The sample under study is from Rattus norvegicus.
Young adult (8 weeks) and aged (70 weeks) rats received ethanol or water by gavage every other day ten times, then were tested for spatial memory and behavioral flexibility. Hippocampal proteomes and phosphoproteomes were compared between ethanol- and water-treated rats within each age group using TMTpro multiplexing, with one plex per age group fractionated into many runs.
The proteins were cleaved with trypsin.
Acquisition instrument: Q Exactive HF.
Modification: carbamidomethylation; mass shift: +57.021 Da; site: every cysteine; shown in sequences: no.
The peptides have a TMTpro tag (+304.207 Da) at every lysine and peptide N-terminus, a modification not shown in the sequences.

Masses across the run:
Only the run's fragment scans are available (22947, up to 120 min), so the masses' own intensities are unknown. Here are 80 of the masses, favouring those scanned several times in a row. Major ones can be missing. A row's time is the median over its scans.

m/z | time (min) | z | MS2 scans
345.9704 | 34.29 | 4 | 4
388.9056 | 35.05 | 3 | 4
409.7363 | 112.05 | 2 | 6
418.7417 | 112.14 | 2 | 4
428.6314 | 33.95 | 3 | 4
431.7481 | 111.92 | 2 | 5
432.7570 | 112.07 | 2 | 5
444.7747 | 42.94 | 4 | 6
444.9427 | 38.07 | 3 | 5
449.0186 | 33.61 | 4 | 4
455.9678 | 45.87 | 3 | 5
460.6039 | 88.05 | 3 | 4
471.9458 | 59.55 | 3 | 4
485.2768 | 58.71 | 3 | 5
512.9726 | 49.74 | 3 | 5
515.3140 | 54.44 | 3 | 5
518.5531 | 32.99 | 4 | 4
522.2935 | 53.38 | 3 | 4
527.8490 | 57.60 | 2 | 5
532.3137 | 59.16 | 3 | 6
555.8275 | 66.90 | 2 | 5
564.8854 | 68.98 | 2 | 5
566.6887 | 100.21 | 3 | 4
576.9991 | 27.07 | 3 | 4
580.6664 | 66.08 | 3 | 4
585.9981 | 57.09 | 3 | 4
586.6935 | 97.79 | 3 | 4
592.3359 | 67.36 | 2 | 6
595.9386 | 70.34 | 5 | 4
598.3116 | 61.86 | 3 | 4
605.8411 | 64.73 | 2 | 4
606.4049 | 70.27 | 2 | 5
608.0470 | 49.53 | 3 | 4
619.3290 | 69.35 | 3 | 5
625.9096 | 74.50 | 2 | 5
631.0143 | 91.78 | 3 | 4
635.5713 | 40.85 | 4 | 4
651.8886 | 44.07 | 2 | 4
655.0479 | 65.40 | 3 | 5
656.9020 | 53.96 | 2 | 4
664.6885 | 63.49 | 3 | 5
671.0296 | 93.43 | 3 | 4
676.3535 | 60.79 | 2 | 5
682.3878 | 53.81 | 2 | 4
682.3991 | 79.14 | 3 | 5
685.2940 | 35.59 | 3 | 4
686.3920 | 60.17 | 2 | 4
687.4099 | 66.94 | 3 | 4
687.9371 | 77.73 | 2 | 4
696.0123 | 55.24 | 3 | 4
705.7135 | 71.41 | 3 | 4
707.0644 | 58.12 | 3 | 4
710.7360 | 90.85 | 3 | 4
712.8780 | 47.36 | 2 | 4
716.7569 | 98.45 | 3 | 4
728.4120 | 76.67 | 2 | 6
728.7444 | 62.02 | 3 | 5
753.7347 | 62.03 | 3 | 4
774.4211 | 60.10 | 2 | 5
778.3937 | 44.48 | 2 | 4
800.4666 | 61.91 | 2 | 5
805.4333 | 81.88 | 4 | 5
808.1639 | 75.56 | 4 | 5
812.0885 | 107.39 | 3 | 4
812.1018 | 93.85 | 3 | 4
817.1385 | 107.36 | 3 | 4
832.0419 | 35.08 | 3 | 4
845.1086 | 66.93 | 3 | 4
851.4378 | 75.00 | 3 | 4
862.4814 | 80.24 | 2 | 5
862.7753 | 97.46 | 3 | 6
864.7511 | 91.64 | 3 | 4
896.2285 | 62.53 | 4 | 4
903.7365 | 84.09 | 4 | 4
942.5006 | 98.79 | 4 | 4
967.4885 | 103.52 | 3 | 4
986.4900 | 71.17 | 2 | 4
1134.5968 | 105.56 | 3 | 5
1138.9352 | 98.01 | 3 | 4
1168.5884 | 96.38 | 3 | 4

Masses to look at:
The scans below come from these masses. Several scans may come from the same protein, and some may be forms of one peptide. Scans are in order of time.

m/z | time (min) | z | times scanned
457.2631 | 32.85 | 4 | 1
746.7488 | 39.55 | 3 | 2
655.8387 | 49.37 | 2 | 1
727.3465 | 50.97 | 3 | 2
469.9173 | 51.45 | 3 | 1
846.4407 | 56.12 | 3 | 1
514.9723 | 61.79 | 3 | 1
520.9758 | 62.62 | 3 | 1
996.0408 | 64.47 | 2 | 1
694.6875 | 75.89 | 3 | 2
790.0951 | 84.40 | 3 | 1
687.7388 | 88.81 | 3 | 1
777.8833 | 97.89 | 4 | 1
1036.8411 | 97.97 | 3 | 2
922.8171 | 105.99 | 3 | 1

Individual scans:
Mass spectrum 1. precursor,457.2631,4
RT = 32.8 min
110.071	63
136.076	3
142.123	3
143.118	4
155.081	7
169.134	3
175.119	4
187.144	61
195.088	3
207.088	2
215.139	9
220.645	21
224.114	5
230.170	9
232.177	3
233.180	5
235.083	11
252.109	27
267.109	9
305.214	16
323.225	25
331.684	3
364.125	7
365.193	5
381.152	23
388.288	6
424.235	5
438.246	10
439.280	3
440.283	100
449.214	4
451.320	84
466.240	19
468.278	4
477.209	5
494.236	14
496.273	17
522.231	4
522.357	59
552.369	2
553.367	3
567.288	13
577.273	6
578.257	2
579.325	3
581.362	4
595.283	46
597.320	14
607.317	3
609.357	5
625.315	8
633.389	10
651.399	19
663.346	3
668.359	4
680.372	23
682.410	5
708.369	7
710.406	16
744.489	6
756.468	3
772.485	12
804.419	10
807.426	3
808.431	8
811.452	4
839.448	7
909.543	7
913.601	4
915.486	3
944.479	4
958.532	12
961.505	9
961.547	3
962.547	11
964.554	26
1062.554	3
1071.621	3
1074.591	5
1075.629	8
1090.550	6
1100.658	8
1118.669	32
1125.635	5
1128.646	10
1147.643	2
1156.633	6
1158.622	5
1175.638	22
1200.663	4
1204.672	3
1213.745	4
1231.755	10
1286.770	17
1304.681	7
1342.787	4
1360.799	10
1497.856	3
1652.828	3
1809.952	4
Peptide: TLNHEIYEAK
Certainty: 90%
Alternatives: none in contention
Protein: Amine oxidase [flavin-containing] B (Maob, P19643)
Explained peaks:
- y1 +K, 451.32
- y2 +A, 522.36
- y3 +E, 651.40
- b3 +TLN, 633.39
- b7, 1175.64
- b8 +E, 1304.68
- y5-H2O, 909.54
- a7, 1147.64
- int LNH, 365.19
- int NHE, 381.15
- int LNHE, 494.24
- H immonium, 110.07
- Y immonium, 136.08
- cleaved tag, 305.21

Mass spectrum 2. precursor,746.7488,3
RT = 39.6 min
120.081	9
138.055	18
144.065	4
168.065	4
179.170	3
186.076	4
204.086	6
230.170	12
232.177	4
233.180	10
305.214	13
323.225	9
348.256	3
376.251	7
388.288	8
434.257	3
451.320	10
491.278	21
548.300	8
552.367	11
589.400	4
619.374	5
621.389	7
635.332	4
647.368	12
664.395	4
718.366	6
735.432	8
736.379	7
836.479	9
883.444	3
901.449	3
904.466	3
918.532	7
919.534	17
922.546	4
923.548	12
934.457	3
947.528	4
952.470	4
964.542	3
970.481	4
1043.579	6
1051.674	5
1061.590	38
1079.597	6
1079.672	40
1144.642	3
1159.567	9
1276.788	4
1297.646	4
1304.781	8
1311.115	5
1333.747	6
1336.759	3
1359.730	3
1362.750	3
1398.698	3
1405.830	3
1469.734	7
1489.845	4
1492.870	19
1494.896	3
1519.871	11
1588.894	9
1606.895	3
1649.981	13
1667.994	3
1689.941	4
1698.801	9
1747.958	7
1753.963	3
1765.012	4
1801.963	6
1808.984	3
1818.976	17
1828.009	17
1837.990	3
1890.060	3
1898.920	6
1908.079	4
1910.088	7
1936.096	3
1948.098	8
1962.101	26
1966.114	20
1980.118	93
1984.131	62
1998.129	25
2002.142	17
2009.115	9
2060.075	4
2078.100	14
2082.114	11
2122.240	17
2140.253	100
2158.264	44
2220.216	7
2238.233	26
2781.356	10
Peptide: ADGVKPQTNS[Phospho]TK
Certainty: 98%
Alternatives: none in contention
Protein: Calcium/calmodulin-dependent protein kinase type II subunit beta (Camk2b, P08413)
Explained peaks:
- y1 +K, 451.32
- y2 +T, 552.37
- y5 +TNS[Phospho], 934.46
- y7 +PQ, 1159.57
- y10 +GVK, 1747.96
- b1 +A, 376.25
- b2 +D, 491.28
- b3 +G, 548.30
- b4 +V, 647.37
- b5 +K, 1079.67
- b7 +PQ, 1304.78
- b8 +T, 1405.83
- b9 +N, 1519.87
- y3-H3PO4, 621.39
- y4-H3PO4, 735.43
- y5-H3PO4, 836.48
- y6-H3PO4, 964.54
- y7-H3PO4, 1061.59
- y10-H3PO4, 1649.98
- y11-H3PO4, 1765.01
- b10-H3PO4, 1588.89
- b11-H3PO4, 1689.94
- a1, 348.26
- a4, 619.37
- a5, 1051.67
- a7, 1276.79
- parent, 2238.23
- int GVK, 589.40
- cleaved tag, 305.21

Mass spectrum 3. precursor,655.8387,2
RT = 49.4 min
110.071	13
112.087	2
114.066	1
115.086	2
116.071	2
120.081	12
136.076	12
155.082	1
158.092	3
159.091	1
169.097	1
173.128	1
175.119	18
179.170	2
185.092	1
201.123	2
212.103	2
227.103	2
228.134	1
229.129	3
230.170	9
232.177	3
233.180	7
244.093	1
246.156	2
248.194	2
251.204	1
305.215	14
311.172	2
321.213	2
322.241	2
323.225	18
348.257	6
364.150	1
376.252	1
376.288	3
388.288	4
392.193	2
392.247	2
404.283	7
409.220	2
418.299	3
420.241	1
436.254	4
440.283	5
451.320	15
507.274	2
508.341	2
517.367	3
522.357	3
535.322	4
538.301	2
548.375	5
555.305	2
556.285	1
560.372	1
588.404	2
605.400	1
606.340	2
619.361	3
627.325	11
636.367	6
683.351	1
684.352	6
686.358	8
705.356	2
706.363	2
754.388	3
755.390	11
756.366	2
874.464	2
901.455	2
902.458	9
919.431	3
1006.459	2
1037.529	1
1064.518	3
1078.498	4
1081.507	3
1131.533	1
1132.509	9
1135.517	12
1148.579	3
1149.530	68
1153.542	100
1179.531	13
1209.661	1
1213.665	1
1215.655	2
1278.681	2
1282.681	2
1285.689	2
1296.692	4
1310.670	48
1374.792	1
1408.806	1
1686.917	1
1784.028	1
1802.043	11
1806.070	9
Peptide: SYEAFYAR
Certainty: 99%
Alternatives: none in contention
Protein: Protein TANC1 (Tanc1, Q6F6B3)
Explained peaks:
- y1 +R, 175.12
- y2 +A, 246.16
- y3 +Y, 409.22
- y4 +F, 556.29
- y5 +A, 627.33
- y6 +E, 756.37
- y7 +Y, 919.43
- b1 +S, 392.25
- b2 +Y, 555.31
- b3 +E, 684.35
- b4 +A, 755.39
- b5 +F, 902.46
- y1-NH3, 158.09
- y2-NH3, 229.13
- y3-NH3, 392.19
- a5, 874.46
- parent, 1310.67
- R-NH3 immonium, 112.09
- F immonium, 120.08
- Y immonium, 136.08
- cleaved tag, 305.22

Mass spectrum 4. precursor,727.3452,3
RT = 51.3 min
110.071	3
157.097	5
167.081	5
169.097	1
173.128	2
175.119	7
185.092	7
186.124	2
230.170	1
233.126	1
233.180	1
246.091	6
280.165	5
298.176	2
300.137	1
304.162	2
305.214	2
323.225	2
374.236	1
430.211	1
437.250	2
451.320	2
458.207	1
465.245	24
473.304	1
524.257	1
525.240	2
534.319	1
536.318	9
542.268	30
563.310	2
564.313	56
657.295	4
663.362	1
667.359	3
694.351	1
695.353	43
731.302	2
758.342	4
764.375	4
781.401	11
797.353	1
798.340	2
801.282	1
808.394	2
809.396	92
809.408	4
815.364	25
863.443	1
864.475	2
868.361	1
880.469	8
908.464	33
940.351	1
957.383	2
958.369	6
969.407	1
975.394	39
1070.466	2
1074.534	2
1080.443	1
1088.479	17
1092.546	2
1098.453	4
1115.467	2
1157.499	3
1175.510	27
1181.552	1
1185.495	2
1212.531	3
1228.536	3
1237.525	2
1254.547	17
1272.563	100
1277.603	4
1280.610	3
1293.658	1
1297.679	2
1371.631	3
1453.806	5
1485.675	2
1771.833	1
Peptide: CVMNVPSLCGTDHTER
Certainty: 99%
Alternatives: none in contention
Protein: Protein kinase C beta type (Prkcb, P68403)
Explained peaks:
- y1 +R, 175.12
- y2 +E, 304.16
- y4 +HT, 542.27
- y5 +D, 657.30
- y6 +T, 758.34
- y7 +G, 815.36
- y8 +C, 975.39
- y9 +L, 1088.48
- y10 +S, 1175.51
- y11 +P, 1272.56
- y12 +V, 1371.63
- y13 +N, 1485.68
- b1 +C, 465.25
- b2 +V, 564.31
- b3 +M, 695.35
- b4 +N, 809.40
- b5 +V, 908.46
- b7 +PS, 1092.55
- y4-H2O, 524.26
- y4-NH3, 525.24
- y7-H2O, 797.35
- y7-NH3, 798.34
- y8-H2O, 957.38
- y8-NH3, 958.37
- y9-H2O, 1070.47
- y10-H2O, 1157.50
- y11-H2O, 1254.55
- b7-H2O, 1074.53
- a1, 437.25
- a2, 536.32
- a3, 667.36
- a4, 781.40
- a5, 880.47
- int PS-CO, 157.10
- int PS-H2O, 167.08
- int PS, 185.09
- int MN, 246.09
- int PSL-H2O, 280.17
- int PSL, 298.18
- int PSLC, 458.21
- H immonium, 110.07
- cleaved tag, 305.21

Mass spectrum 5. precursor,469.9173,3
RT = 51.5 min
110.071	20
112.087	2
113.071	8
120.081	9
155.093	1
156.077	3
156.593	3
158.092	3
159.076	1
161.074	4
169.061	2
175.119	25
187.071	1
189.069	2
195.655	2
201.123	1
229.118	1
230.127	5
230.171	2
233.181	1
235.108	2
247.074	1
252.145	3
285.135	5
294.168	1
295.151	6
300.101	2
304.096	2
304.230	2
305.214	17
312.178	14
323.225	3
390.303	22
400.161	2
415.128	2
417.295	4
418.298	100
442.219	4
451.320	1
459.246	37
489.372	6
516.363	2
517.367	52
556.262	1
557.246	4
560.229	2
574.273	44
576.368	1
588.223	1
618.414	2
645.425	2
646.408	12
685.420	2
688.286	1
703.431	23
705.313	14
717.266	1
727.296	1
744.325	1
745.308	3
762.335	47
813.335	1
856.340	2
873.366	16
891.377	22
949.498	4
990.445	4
Peptide: LVEGMDFHR
Certainty: 99%
Alternatives: none in contention
Protein: Calcium/calmodulin-dependent protein kinase type II subunit beta (Camk2b, P08413) (or a close relative)
Explained peaks:
- y1 +R, 175.12
- y2 +H, 312.18
- y2(2+), 156.59
- y3 +F, 459.25
- y3(2+), 230.13
- y4 +D, 574.27
- y5 +M, 705.31
- y6 +G, 762.34
- y7 +E, 891.38
- y8 +V, 990.45
- b1 +L, 418.30
- b2 +V, 517.37
- b3 +E, 646.41
- b4 +G, 703.43
- b6 +MD, 949.50
- y1-NH3, 158.09
- y2-H2O, 294.17
- y2-NH3, 295.15
- y3-NH3, 442.22
- y4-H2O, 556.26
- y4-NH3, 557.25
- y5-NH3, 688.29
- y6-H2O, 744.33
- y6-NH3, 745.31
- y7-H2O, 873.37
- b4-H2O, 685.42
- a1, 390.30
- a2, 489.37
- a3, 618.41
- int EG-CO, 159.08
- int GM-CO, 161.07
- int EG-H2O, 169.06
- int EG, 187.07
- int GM, 189.07
- int VE-CO, 201.12
- int VE, 229.12
- int MD, 247.07
- int FH, 285.14
- int GMD, 304.10
- int DFH, 400.16
- H immonium, 110.07
- R-NH3 immonium, 112.09
- F immonium, 120.08
- cleaved tag, 305.21

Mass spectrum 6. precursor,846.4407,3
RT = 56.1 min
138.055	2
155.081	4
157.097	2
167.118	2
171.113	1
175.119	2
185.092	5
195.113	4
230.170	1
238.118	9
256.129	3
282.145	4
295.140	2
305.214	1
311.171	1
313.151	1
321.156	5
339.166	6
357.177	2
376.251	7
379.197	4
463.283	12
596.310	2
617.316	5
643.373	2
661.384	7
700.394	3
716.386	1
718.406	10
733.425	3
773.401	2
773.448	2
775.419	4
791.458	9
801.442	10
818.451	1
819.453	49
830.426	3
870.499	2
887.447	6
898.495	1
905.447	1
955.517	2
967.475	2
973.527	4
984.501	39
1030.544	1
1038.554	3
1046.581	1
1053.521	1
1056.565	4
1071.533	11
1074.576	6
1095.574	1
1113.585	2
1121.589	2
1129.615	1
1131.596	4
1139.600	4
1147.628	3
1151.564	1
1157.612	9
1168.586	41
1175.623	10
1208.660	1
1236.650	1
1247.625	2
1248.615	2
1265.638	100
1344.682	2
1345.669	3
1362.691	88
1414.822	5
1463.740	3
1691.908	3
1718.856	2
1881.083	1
Peptide: ASPTGTPGTTPPPSPGGGVGGAAWR
Certainty: 99%
Alternatives: none in contention
Protein: Serine/threonine-protein kinase BRSK1 (Brsk1, B2DD29)
Explained peaks:
- y1 +R, 175.12
- y6, 617.32
- y7 +V, 716.39
- y8 +G, 773.40
- y9 +G, 830.43
- y10 +G, 887.45
- y11 +P, 984.50
- y12 +S, 1071.53
- y13 +P, 1168.59
- y14 +P, 1265.64
- y15 +P, 1362.69
- y16 +T, 1463.74
- y19 +PGT, 1718.86
- b1 +A, 376.25
- b2 +S, 463.28
- b4 +PT, 661.38
- b5 +G, 718.41
- b6 +T, 819.45
- b8 +PG, 973.53
- b9 +T, 1074.58
- b10 +T, 1175.62
- y11-NH3, 967.48
- y12-H2O, 1053.52
- y13-NH3, 1151.56
- y14-H2O, 1247.63
- y14-NH3, 1248.62
- y15-H2O, 1344.68
- y15-NH3, 1345.67
- b4-H2O, 643.37
- b5-H2O, 700.39
- b6-H2O, 801.44
- b7-H2O, 898.50
- b8-H2O, 955.52
- b9-H2O, 1056.57
- b10-H2O, 1157.61
- a6, 791.46
- a9, 1046.58
- a10, 1147.63
- int PG, 155.08
- int GV, 157.10
- int PP-CO, 167.12
- int SP, 185.09
- int PP, 195.11
- int PTG-H2O, 238.12
- int PTG, 256.13
- int PPS, 282.15
- int GTPG, 313.15
- int PSPG, 339.17
- int PTGT, 357.18
- int PPPS, 379.20
- cleaved tag, 305.21

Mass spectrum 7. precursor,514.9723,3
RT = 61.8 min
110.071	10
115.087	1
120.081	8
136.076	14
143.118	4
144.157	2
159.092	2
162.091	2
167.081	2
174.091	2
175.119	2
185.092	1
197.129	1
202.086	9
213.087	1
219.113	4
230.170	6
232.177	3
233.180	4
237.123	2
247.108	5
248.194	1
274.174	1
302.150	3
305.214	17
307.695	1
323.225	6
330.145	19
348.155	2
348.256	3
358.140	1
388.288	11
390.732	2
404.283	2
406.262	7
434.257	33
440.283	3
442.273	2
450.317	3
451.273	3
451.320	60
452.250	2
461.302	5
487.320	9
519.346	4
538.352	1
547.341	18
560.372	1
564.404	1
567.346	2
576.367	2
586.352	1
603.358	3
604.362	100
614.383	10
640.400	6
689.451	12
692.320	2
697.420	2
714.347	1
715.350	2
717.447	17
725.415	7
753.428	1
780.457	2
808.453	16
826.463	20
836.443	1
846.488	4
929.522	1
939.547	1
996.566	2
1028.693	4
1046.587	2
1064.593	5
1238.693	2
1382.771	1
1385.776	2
Peptide: ELGLET[Dehydrated]YK
Certainty: 65%
Alternatives: ELGIET[Dehydrated]YK (25%)
Mass alone cannot separate the I and L versions.
Protein: Amine oxidase [flavin-containing] B (Maob, P19643) (or a close relative)
Explained peaks under the best match:
- y1 +K, 451.32
- y2 +Y, 614.38
- y2(2+), 307.70
- y3 +T[Dehydrated], 697.42
- y4 +E, 826.46
- y5 +L, 939.55
- y6 +G, 996.57
- b1 +E, 434.26
- b2 +L, 547.34
- b3 +G, 604.36
- b4 +L, 717.45
- b5 +E, 846.49
- b6 +T[Dehydrated], 929.52
- y4-H2O, 808.45
- b3-H2O, 586.35
- a1, 406.26
- a2, 519.35
- a3, 576.37
- a4, 689.45
- int ET[Dehydrated]-CO, 185.09
- int ET[Dehydrated], 213.09
- int T[Dehydrated]Y-CO, 219.11
- int T[Dehydrated]Y, 247.11
- Y immonium, 136.08
- cleaved tag, 305.21

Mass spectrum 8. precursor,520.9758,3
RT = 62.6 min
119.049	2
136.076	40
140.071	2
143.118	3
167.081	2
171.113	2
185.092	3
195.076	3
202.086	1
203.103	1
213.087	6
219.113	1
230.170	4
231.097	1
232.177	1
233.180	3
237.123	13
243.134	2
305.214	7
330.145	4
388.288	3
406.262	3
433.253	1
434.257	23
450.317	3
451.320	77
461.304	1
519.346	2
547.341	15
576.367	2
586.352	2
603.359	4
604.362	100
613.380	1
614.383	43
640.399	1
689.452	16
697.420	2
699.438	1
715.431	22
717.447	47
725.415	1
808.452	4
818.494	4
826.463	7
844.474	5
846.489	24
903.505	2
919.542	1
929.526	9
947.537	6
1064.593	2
Peptide: ELGLETYK
Certainty: 50%
Alternatives: ELGIETYK (50%)
Mass alone cannot separate the I and L versions.
Protein: Amine oxidase [flavin-containing] B (Maob, P19643) (or a close relative)
Explained peaks under the best match:
- y1 +K, 451.32
- y2 +Y, 614.38
- y3 +T, 715.43
- y4 +E, 844.47
- b1 +E, 434.26
- b2 +L, 547.34
- b3 +G, 604.36
- b4 +L, 717.45
- b5 +E, 846.49
- b6 +T, 947.54
- y3-H2O, 697.42
- y4-H2O, 826.46
- b3-H2O, 586.35
- b4-H2O, 699.44
- b6-H2O, 929.53
- a1, 406.26
- a2, 519.35
- a3, 576.37
- a4, 689.45
- a5, 818.49
- a6, 919.54
- int LG-CO, 143.12
- int LG, 171.11
- int ET-CO, 203.10
- int ET-H2O, 213.09
- int ET, 231.10
- int LE, 243.13
- Y immonium, 136.08
- cleaved tag, 305.21

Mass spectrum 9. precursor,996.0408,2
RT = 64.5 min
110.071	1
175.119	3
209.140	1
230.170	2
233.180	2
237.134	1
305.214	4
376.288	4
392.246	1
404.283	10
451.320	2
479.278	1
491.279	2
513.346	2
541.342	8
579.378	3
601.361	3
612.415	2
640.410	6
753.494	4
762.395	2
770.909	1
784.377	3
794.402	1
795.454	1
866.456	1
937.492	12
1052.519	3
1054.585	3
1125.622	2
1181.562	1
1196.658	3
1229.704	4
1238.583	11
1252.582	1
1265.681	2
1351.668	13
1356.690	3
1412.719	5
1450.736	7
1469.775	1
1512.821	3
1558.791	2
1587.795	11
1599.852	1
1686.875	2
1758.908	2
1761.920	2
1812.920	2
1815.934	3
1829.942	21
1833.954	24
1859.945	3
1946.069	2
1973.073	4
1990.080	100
Peptide: VHVIGEDAACIAYIR
Certainty: 99%
Alternatives: none in contention
Protein: Calcium/calmodulin-dependent protein kinase type II subunit beta (Camk2b, P08413) (or a close relative)
Explained peaks:
- y1 +R, 175.12
- y7, 866.46
- y8 +A, 937.49
- y9 +D, 1052.52
- y10 +E, 1181.56
- y11 +G, 1238.58
- y12 +I, 1351.67
- y13 +V, 1450.74
- y14 +H, 1587.80
- y14(2+), 794.40
- b1 +V, 404.28
- b2 +H, 541.34
- b3 +V, 640.41
- b4 +I, 753.49
- b7 +GED, 1054.59
- b8 +A, 1125.62
- b9 +A, 1196.66
- b10 +C, 1356.69
- b11 +I, 1469.78
- b12(2+) +A, 770.91
- a1, 376.29
- a2, 513.35
- a3, 612.42
- H immonium, 110.07
- cleaved tag, 305.21

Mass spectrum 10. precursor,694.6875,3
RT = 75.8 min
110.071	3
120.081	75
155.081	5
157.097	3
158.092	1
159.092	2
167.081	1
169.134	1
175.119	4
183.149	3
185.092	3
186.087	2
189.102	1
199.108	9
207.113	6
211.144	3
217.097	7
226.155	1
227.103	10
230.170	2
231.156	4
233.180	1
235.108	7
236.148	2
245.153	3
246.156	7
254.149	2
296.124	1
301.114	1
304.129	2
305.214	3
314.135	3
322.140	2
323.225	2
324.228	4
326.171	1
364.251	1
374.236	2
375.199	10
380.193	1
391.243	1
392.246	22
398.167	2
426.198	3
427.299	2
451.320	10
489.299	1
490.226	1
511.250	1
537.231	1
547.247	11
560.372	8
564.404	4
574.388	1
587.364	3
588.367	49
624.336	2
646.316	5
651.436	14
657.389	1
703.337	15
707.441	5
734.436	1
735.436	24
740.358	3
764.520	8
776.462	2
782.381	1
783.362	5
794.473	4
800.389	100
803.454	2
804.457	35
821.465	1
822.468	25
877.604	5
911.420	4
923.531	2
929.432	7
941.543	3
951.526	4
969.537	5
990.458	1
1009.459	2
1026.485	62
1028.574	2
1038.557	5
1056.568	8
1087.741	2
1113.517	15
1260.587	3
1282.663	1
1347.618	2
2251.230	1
Peptide: SPVFSFSPEPGVGDEAR
Certainty: 99%
Alternatives: none in contention
Protein: Serine/threonine-protein kinase BRSK1 (Brsk1, B2DD29)
Explained peaks:
- y1 +R, 175.12
- y2 +A, 246.16
- y3 +E, 375.20
- y4 +D, 490.23
- y5 +G, 547.25
- y6 +V, 646.32
- y7 +G, 703.34
- y8 +P, 800.39
- y9 +E, 929.43
- y10 +P, 1026.49
- y11 +S, 1113.52
- y12 +F, 1260.59
- y13 +S, 1347.62
- b1 +S, 392.25
- b2 +P, 489.30
- b3 +V, 588.37
- b4 +F, 735.44
- b5 +S, 822.47
- b6 +F, 969.54
- b7 +S, 1056.57
- b9 +PE, 1282.66
- y1-NH3, 158.09
- y8-H2O, 782.38
- y8-NH3, 783.36
- y9-H2O, 911.42
- y10-NH3, 1009.46
- b5-H2O, 804.46
- b6-H2O, 951.53
- b7-H2O, 1038.56
- a1, 364.25
- a3, 560.37
- a4, 707.44
- a5, 794.47
- a6, 941.54
- a7, 1028.57
- int PG, 155.08
- int GV, 157.10
- int SP-H2O, 167.08
- int SP, 185.09
- int PE-CO, 199.11
- int FS-CO, 207.11
- int FS-H2O, 217.10
- int PE, 227.10
- int FS, 235.11
- int PGV, 254.15
- int SPE-H2O, 296.12
- int SFS-H2O, 304.13
- int SPE, 314.14
- int SFS, 322.14
- int PGVGD, 426.20
- F immonium, 120.08
- cleaved tag, 305.21

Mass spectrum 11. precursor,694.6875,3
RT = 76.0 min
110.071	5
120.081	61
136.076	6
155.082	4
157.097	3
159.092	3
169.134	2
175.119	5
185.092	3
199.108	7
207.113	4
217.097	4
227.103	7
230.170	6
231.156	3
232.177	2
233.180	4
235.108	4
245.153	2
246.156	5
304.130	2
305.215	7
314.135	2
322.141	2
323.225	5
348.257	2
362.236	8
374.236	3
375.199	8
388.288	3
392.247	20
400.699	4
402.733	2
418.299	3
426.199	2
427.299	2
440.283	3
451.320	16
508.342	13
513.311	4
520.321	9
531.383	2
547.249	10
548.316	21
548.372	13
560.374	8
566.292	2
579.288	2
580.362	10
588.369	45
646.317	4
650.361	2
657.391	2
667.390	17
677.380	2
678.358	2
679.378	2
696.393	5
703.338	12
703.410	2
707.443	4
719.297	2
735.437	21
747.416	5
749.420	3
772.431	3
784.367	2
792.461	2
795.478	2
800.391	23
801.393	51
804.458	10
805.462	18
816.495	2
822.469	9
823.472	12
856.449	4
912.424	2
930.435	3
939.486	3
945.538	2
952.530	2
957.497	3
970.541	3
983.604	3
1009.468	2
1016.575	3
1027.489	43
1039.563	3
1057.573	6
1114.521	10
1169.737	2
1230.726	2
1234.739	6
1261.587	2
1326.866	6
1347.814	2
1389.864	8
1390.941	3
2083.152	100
The same precursor as scan 10 and at about the same time. The peaks in common include that scan's b5, y1, y2, y3, y5, y6, y7 and y8.
Peptide: SPVFSFSPEPGVGDEAR
Certainty: 99%
Alternatives: none in contention
Protein: Serine/threonine-protein kinase BRSK1 (Brsk1, B2DD29)
Explained peaks:
- y1 +R, 175.12
- y2 +A, 246.16
- y3 +E, 375.20
- y5 +GD, 547.25
- y6 +V, 646.32
- y7 +G, 703.34
- y8 +P, 800.39
- y8(2+), 400.70
- b1 +S, 392.25
- b3 +PV, 588.37
- b4 +F, 735.44
- b5 +S, 822.47
- y10-NH3, 1009.47
- b5-H2O, 804.46
- a3, 560.37
- a4, 707.44
- int SFS-H2O, 304.13
- int SPE, 314.14
- int SFS, 322.14
- int PGVGD, 426.20
- F immonium, 120.08
- cleaved tag, 305.22

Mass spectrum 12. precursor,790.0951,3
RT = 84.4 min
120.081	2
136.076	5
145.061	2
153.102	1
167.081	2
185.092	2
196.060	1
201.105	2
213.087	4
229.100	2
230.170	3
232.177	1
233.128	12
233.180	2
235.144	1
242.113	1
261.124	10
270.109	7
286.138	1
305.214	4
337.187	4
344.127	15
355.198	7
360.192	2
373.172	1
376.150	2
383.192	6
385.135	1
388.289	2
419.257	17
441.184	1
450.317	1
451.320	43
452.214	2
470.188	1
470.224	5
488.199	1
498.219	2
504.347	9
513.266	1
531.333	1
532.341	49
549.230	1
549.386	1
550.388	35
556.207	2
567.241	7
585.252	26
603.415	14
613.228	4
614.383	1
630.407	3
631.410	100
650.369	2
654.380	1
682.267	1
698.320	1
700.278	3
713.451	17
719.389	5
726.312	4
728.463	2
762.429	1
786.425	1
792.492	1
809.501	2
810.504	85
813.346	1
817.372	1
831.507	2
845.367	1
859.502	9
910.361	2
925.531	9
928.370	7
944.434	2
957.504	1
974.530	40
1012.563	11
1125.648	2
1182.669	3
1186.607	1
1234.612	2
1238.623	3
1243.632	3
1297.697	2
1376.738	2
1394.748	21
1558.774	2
Peptide: NLVPMDPN[Deamidated]GLSDPYVK
Certainty: 99%
Alternatives: none in contention
Protein: Protein kinase C beta type (Prkcb, P68403)
Explained peaks:
- y1 +K, 451.32
- y2 +V, 550.39
- y3 +Y, 713.45
- y4 +P, 810.50
- y5 +D, 925.53
- y6 +S, 1012.56
- y7 +L, 1125.65
- y8 +G, 1182.67
- y9 +N[Deamidated], 1297.70
- y10 +P, 1394.75
- b1 +N, 419.26
- b2 +L, 532.34
- b3 +V, 631.41
- b4 +P, 728.46
- b5 +M, 859.50
- b6 +D, 974.53
- b8 +PN[Deamidated], 1186.61
- b9 +G, 1243.63
- b12 +LSD, 1558.77
- y4-H2O, 792.49
- y10-H2O, 1376.74
- b3-NH3, 614.38
- b6-NH3, 957.50
- a2, 504.35
- a3, 603.42
- a5, 831.51
- int DP-CO, 185.09
- int PM-CO, 201.11
- int DP, 213.09
- int PM, 229.10
- int PY-CO, 233.13
- int PY, 261.12
- int PN[Deamidated]G, 270.11
- int N[Deamidated]GL, 286.14
- int PMD, 344.13
- int PYV, 360.19
- int N[Deamidated]GLS, 373.17
- int DPY, 376.15
- int PN[Deamidated]GL, 383.19
- int DPN[Deamidated]G, 385.14
- int PMDP, 441.18
- int PN[Deamidated]GLS, 470.22
- int PMDPN[Deamidated], 556.21
- int PN[Deamidated]GLSD, 585.25
- int PMDPN[Deamidated]G, 613.23
- Y immonium, 136.08
- cleaved tag, 305.21

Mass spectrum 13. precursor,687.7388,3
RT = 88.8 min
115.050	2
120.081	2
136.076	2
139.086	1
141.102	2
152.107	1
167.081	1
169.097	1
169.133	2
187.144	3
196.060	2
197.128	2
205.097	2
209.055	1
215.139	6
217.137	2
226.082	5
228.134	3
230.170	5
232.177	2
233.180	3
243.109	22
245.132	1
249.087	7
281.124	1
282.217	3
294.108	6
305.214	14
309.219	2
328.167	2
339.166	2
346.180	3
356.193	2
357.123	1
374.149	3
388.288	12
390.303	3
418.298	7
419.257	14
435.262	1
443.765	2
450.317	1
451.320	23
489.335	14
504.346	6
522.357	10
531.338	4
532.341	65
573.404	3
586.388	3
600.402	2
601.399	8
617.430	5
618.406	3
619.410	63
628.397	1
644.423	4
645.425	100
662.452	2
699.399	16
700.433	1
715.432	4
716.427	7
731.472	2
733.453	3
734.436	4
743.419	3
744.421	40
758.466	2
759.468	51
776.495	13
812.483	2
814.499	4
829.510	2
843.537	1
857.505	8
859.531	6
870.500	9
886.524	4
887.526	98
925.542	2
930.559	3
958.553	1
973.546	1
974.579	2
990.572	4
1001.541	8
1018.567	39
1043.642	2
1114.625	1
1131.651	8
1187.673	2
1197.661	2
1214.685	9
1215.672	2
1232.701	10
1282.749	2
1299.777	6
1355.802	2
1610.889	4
Peptide: NLINQMLTIN[Ammonia-loss]PAK
Certainty: 75%
Alternatives: none in contention
Protein: Calcium/calmodulin-dependent protein kinase type II subunit beta (Camk2b, P08413) (or a close relative), if the peptide is right
Explained peaks:
- y1 +K, 451.32
- y2 +A, 522.36
- y3 +P, 619.41
- y4 +N[Ammonia-loss], 716.43
- y5 +I, 829.51
- y6 +T, 930.56
- y7 +L, 1043.64
- b1 +N, 419.26
- b2 +L, 532.34
- b3 +I, 645.43
- b4 +N, 759.47
- b5 +Q, 887.53
- b6 +M, 1018.57
- b7 +L, 1131.65
- b8 +T, 1232.70
- b12, 1610.89
- y3-H2O, 601.40
- y4-NH3, 699.40
- y5-NH3, 812.48
- b3-NH3, 628.40
- b5-NH3, 870.50
- b6-NH3, 1001.54
- b7-NH3, 1114.63
- b8-H2O, 1214.69
- b8-NH3, 1215.67
- a2, 504.35
- a3, 617.43
- a4, 731.47
- a5, 859.53
- a6, 990.57
- int PA-CO, 141.10
- int PA, 169.10
- int LT-CO, 187.14
- int LT-H2O, 197.13
- int LT, 215.14
- int ML-CO, 217.14
- int IN, 228.13
- int NQ, 243.11
- int ML, 245.13
- int MLT-H2O, 328.17
- int MLT, 346.18
- int INQ, 356.19
- int NQM, 374.15
- cleaved tag, 305.21

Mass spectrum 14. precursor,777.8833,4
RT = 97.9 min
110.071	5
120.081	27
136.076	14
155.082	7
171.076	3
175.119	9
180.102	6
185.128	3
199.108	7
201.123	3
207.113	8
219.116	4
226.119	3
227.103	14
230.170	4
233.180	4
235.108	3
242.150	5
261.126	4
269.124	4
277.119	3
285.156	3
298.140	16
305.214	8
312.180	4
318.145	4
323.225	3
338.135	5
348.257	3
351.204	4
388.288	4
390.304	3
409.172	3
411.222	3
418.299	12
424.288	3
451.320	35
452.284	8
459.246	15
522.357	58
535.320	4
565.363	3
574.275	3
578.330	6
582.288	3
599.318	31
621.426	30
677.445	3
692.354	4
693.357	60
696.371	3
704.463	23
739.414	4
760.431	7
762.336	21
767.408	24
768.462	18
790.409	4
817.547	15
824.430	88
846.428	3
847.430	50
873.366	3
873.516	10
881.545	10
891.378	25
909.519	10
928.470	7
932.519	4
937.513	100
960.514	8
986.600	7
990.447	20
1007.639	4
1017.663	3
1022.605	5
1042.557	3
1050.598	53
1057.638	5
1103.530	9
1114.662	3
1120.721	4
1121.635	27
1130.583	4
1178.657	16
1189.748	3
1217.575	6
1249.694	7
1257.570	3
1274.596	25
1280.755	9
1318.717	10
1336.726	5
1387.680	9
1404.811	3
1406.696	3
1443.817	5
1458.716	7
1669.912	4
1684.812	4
Compared with scan 5, this peptide measures about 1700.77 Da heavier. The peaks in common include that scan's b1, y1, y2, y3, y4, y6, y7 and y8.
Peptide: ICDPGLTSFEPEALGNLVEGMDFHR
Certainty: 99%
Alternatives: none in contention
Protein: Calcium/calmodulin-dependent protein kinase type II subunit beta (Camk2b, P08413)
Explained peaks:
- y1 +R, 175.12
- y2 +H, 312.18
- y3 +F, 459.25
- y4 +D, 574.28
- y6 +GM, 762.34
- y7 +E, 891.38
- y8 +V, 990.45
- y9 +L, 1103.53
- y10 +N, 1217.58
- y11 +G, 1274.60
- y12 +L, 1387.68
- y13 +A, 1458.72
- y15 +PE, 1684.81
- b1 +I, 418.30
- b2 +C, 578.33
- b3 +D, 693.36
- b4 +P, 790.41
- b5 +G, 847.43
- b6 +L, 960.51
- y7-H2O, 873.37
- y11-NH3, 1257.57
- b8-H2O, 1130.58
- b10-H2O, 1406.70
- a1, 390.30
- a6, 932.52
- int ALG, 242.15
- int LGN, 285.16
- int PEA, 298.14
- int PEAL, 411.22
- int PEALGN, 582.29
- H immonium, 110.07
- F immonium, 120.08
- cleaved tag, 305.21

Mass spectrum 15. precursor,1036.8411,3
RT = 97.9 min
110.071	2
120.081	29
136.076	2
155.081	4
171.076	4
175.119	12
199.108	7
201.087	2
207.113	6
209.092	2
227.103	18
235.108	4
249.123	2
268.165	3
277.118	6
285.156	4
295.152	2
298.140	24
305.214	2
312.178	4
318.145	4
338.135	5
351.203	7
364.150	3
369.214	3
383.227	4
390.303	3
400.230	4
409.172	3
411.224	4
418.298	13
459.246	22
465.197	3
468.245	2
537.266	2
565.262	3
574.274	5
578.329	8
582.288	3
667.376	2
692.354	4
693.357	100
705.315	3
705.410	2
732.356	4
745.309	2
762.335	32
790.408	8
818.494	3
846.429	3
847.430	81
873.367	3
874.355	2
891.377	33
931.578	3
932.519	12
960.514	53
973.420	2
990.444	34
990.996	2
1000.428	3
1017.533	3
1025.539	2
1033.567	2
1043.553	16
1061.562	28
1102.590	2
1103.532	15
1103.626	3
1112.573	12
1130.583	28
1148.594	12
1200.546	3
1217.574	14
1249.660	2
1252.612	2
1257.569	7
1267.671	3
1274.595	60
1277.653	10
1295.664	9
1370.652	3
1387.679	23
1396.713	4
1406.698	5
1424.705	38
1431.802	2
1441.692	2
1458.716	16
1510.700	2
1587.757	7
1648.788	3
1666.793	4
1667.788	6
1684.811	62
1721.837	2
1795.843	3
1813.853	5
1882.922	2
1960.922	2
The same neutral mass as scan 14, in a different charge state and at about the same time. Recurring here: scan 14's y7, y8, y9, y10, y11, y12, y13 and y15.
Peptide: ICDPGLTSFEPEALGNLVEGMDFHR
Certainty: 99%
Alternatives: none in contention
Protein: Calcium/calmodulin-dependent protein kinase type II subunit beta (Camk2b, P08413)
Explained peaks:
- y1 +R, 175.12
- y2 +H, 312.18
- y3 +F, 459.25
- y4 +D, 574.27
- y5 +M, 705.32
- y6 +G, 762.34
- y7 +E, 891.38
- y8 +V, 990.44
- y9 +L, 1103.53
- y10 +N, 1217.57
- y11 +G, 1274.60
- y12 +L, 1387.68
- y13 +A, 1458.72
- y14 +E, 1587.76
- y15 +P, 1684.81
- y16 +E, 1813.85
- y17 +F, 1960.92
- b1 +I, 418.30
- b2 +C, 578.33
- b3 +D, 693.36
- b4 +P, 790.41
- b5 +G, 847.43
- b6 +L, 960.51
- b7 +T, 1061.56
- b8 +S, 1148.59
- b9 +F, 1295.66
- b10 +E, 1424.71
- b13 +PEA, 1721.84
- y2-NH3, 295.15
- y6-NH3, 745.31
- y7-H2O, 873.37
- y7-NH3, 874.36
- y8-NH3, 973.42
- y10-NH3, 1200.55
- y11-NH3, 1257.57
- y12-NH3, 1370.65
- y13-NH3, 1441.69
- y15-H2O, 1666.79
- y15-NH3, 1667.79
- y16-H2O, 1795.84
- b7-H2O, 1043.55
- b8-H2O, 1130.58
- b9-H2O, 1277.65
- b10-H2O, 1406.70
- a1, 390.30
- a6, 932.52
- a7, 1033.57
- a9, 1267.67
- a10, 1396.71
- int PG, 155.08
- int EP-CO, 199.11
- int EA, 201.09
- int SF-CO, 207.11
- int EP-H2O, 209.09
- int EP, 227.10
- int SF, 235.11
- int FE-CO, 249.12
- int PGL, 268.17
- int FE, 277.12
- int LGN, 285.16
- int PEA, 298.14
- int SFE, 364.15
- int PGLT, 369.21
- int PEAL, 411.22
- int TSFE, 465.20
- int PEALG, 468.25
- int PEALGN, 582.29
- H immonium, 110.07
- F immonium, 120.08
- cleaved tag, 305.21

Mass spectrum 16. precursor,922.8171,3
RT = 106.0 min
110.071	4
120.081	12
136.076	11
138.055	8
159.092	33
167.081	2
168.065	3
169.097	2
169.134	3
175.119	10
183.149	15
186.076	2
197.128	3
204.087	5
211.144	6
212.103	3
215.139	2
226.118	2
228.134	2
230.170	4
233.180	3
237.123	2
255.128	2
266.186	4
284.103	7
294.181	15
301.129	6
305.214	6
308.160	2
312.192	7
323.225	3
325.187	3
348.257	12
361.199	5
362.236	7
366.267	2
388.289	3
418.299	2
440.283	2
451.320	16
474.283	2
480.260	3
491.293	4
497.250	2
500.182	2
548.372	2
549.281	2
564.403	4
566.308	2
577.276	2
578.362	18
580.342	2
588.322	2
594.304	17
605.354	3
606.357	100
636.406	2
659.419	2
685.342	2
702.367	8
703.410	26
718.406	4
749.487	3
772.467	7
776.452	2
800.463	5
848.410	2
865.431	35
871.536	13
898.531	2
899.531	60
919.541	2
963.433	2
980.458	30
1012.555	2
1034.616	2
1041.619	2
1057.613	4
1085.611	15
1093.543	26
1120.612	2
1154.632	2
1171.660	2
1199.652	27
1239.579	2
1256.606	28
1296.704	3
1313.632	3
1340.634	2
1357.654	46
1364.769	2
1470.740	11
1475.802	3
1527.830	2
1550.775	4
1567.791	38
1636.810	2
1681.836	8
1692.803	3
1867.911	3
Peptide: GPFPPVWNPITYLDYNNLWR
Certainty: 99%
Alternatives: none in contention
Protein: Amine oxidase [flavin-containing] B (Maob, P19643)
Explained peaks:
- y1 +R, 175.12
- y2 +W, 361.20
- y3 +L, 474.28
- y4 +N, 588.32
- y5 +N, 702.37
- y6 +Y, 865.43
- y7 +D, 980.46
- y8 +L, 1093.54
- y9 +Y, 1256.61
- y10 +T, 1357.65
- y11 +I, 1470.74
- y12 +P, 1567.79
- y13 +N, 1681.84
- y14 +W, 1867.91
- b1 +G, 362.24
- b3 +PF, 606.36
- b4 +P, 703.41
- b5 +P, 800.46
- b6 +V, 899.53
- b7 +W, 1085.61
- b8 +N, 1199.65
- b9 +P, 1296.70
- y5-NH3, 685.34
- y6-NH3, 848.41
- y7-NH3, 963.43
- y9-NH3, 1239.58
- y10-NH3, 1340.63
- y12-NH3, 1550.78
- a3, 578.36
- a5, 772.47
- a6, 871.54
- a7, 1057.61
- a8, 1171.66
- int PV-CO, 169.13
- int PI-CO, 183.15
- int PV, 197.13
- int PI, 211.14
- int NP, 212.10
- int IT, 215.14
- int NL, 228.13
- int PPV, 294.18
- int WN, 301.13
- int PIT, 312.19
- int NPI, 325.19
- int PPVW, 480.26
- int PVWN, 497.25
- int PPVWN, 594.30
- F immonium, 120.08
- Y immonium, 136.08
- W immonium, 159.09
- cleaved tag, 305.21

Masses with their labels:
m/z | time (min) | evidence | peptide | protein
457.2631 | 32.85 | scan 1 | TLNHEIYEAK | Maob
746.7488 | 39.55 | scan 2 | ADGVKPQTNS[Phospho]TK | Camk2b
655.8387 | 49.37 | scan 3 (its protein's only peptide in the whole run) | SYEAFYAR | Tanc1 (rests on one peptide)
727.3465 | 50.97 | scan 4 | CVMNVPSLCGTDHTER | Prkcb
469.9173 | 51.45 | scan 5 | LVEGMDFHR | Camk2b (or a close relative)
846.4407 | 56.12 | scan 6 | ASPTGTPGTTPPPSPGGGVGGAAWR | Brsk1
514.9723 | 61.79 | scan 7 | ELGLET[Dehydrated]YK (I or L uncertain) | Maob (or a close relative)
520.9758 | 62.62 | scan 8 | ELGLETYK (I or L uncertain) | Maob (or a close relative)
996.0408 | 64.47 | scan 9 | VHVIGEDAACIAYIR | Camk2b (or a close relative)
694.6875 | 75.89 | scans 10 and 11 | SPVFSFSPEPGVGDEAR | Brsk1
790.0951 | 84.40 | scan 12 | NLVPMDPN[Deamidated]GLSDPYVK | Prkcb
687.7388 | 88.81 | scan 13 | NLINQMLTIN[Ammonia-loss]PAK (uncertain) | Camk2b (or a close relative), if the peptide is right
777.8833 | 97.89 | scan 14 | ICDPGLTSFEPEALGNLVEGMDFHR | Camk2b
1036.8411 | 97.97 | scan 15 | ICDPGLTSFEPEALGNLVEGMDFHR | Camk2b
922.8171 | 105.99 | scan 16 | GPFPPVWNPITYLDYNNLWR | Maob

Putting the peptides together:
- Scans 1, 7, 8 and 16: 3 peptides of Amine oxidase [flavin-containing] B (Maob, P19643). These scans cover residues 74-81, 101-120 and 249-258 of its 520 residues. 1 of the peptides could also come from a close relative.
- Scans 2, 5, 9, 14 and 15: 4 peptides of Calcium/calmodulin-dependent protein kinase type II subunit beta (Camk2b, P08413). These scans cover residues 349-360, 436-460 and 483-497 of its 542 residues. 2 of the peptides could also come from a close relative. Scan 13 may belong here too.
- Scans 4 and 12: 2 peptides of Protein kinase C beta type (Prkcb, P68403). These scans cover residues 143-158 and 182-197 of its 671 residues.
- Scans 6, 10 and 11: 2 peptides of Serine/threonine-protein kinase BRSK1 (Brsk1, B2DD29). These scans cover residues 450-466 and 526-550 of its 778 residues.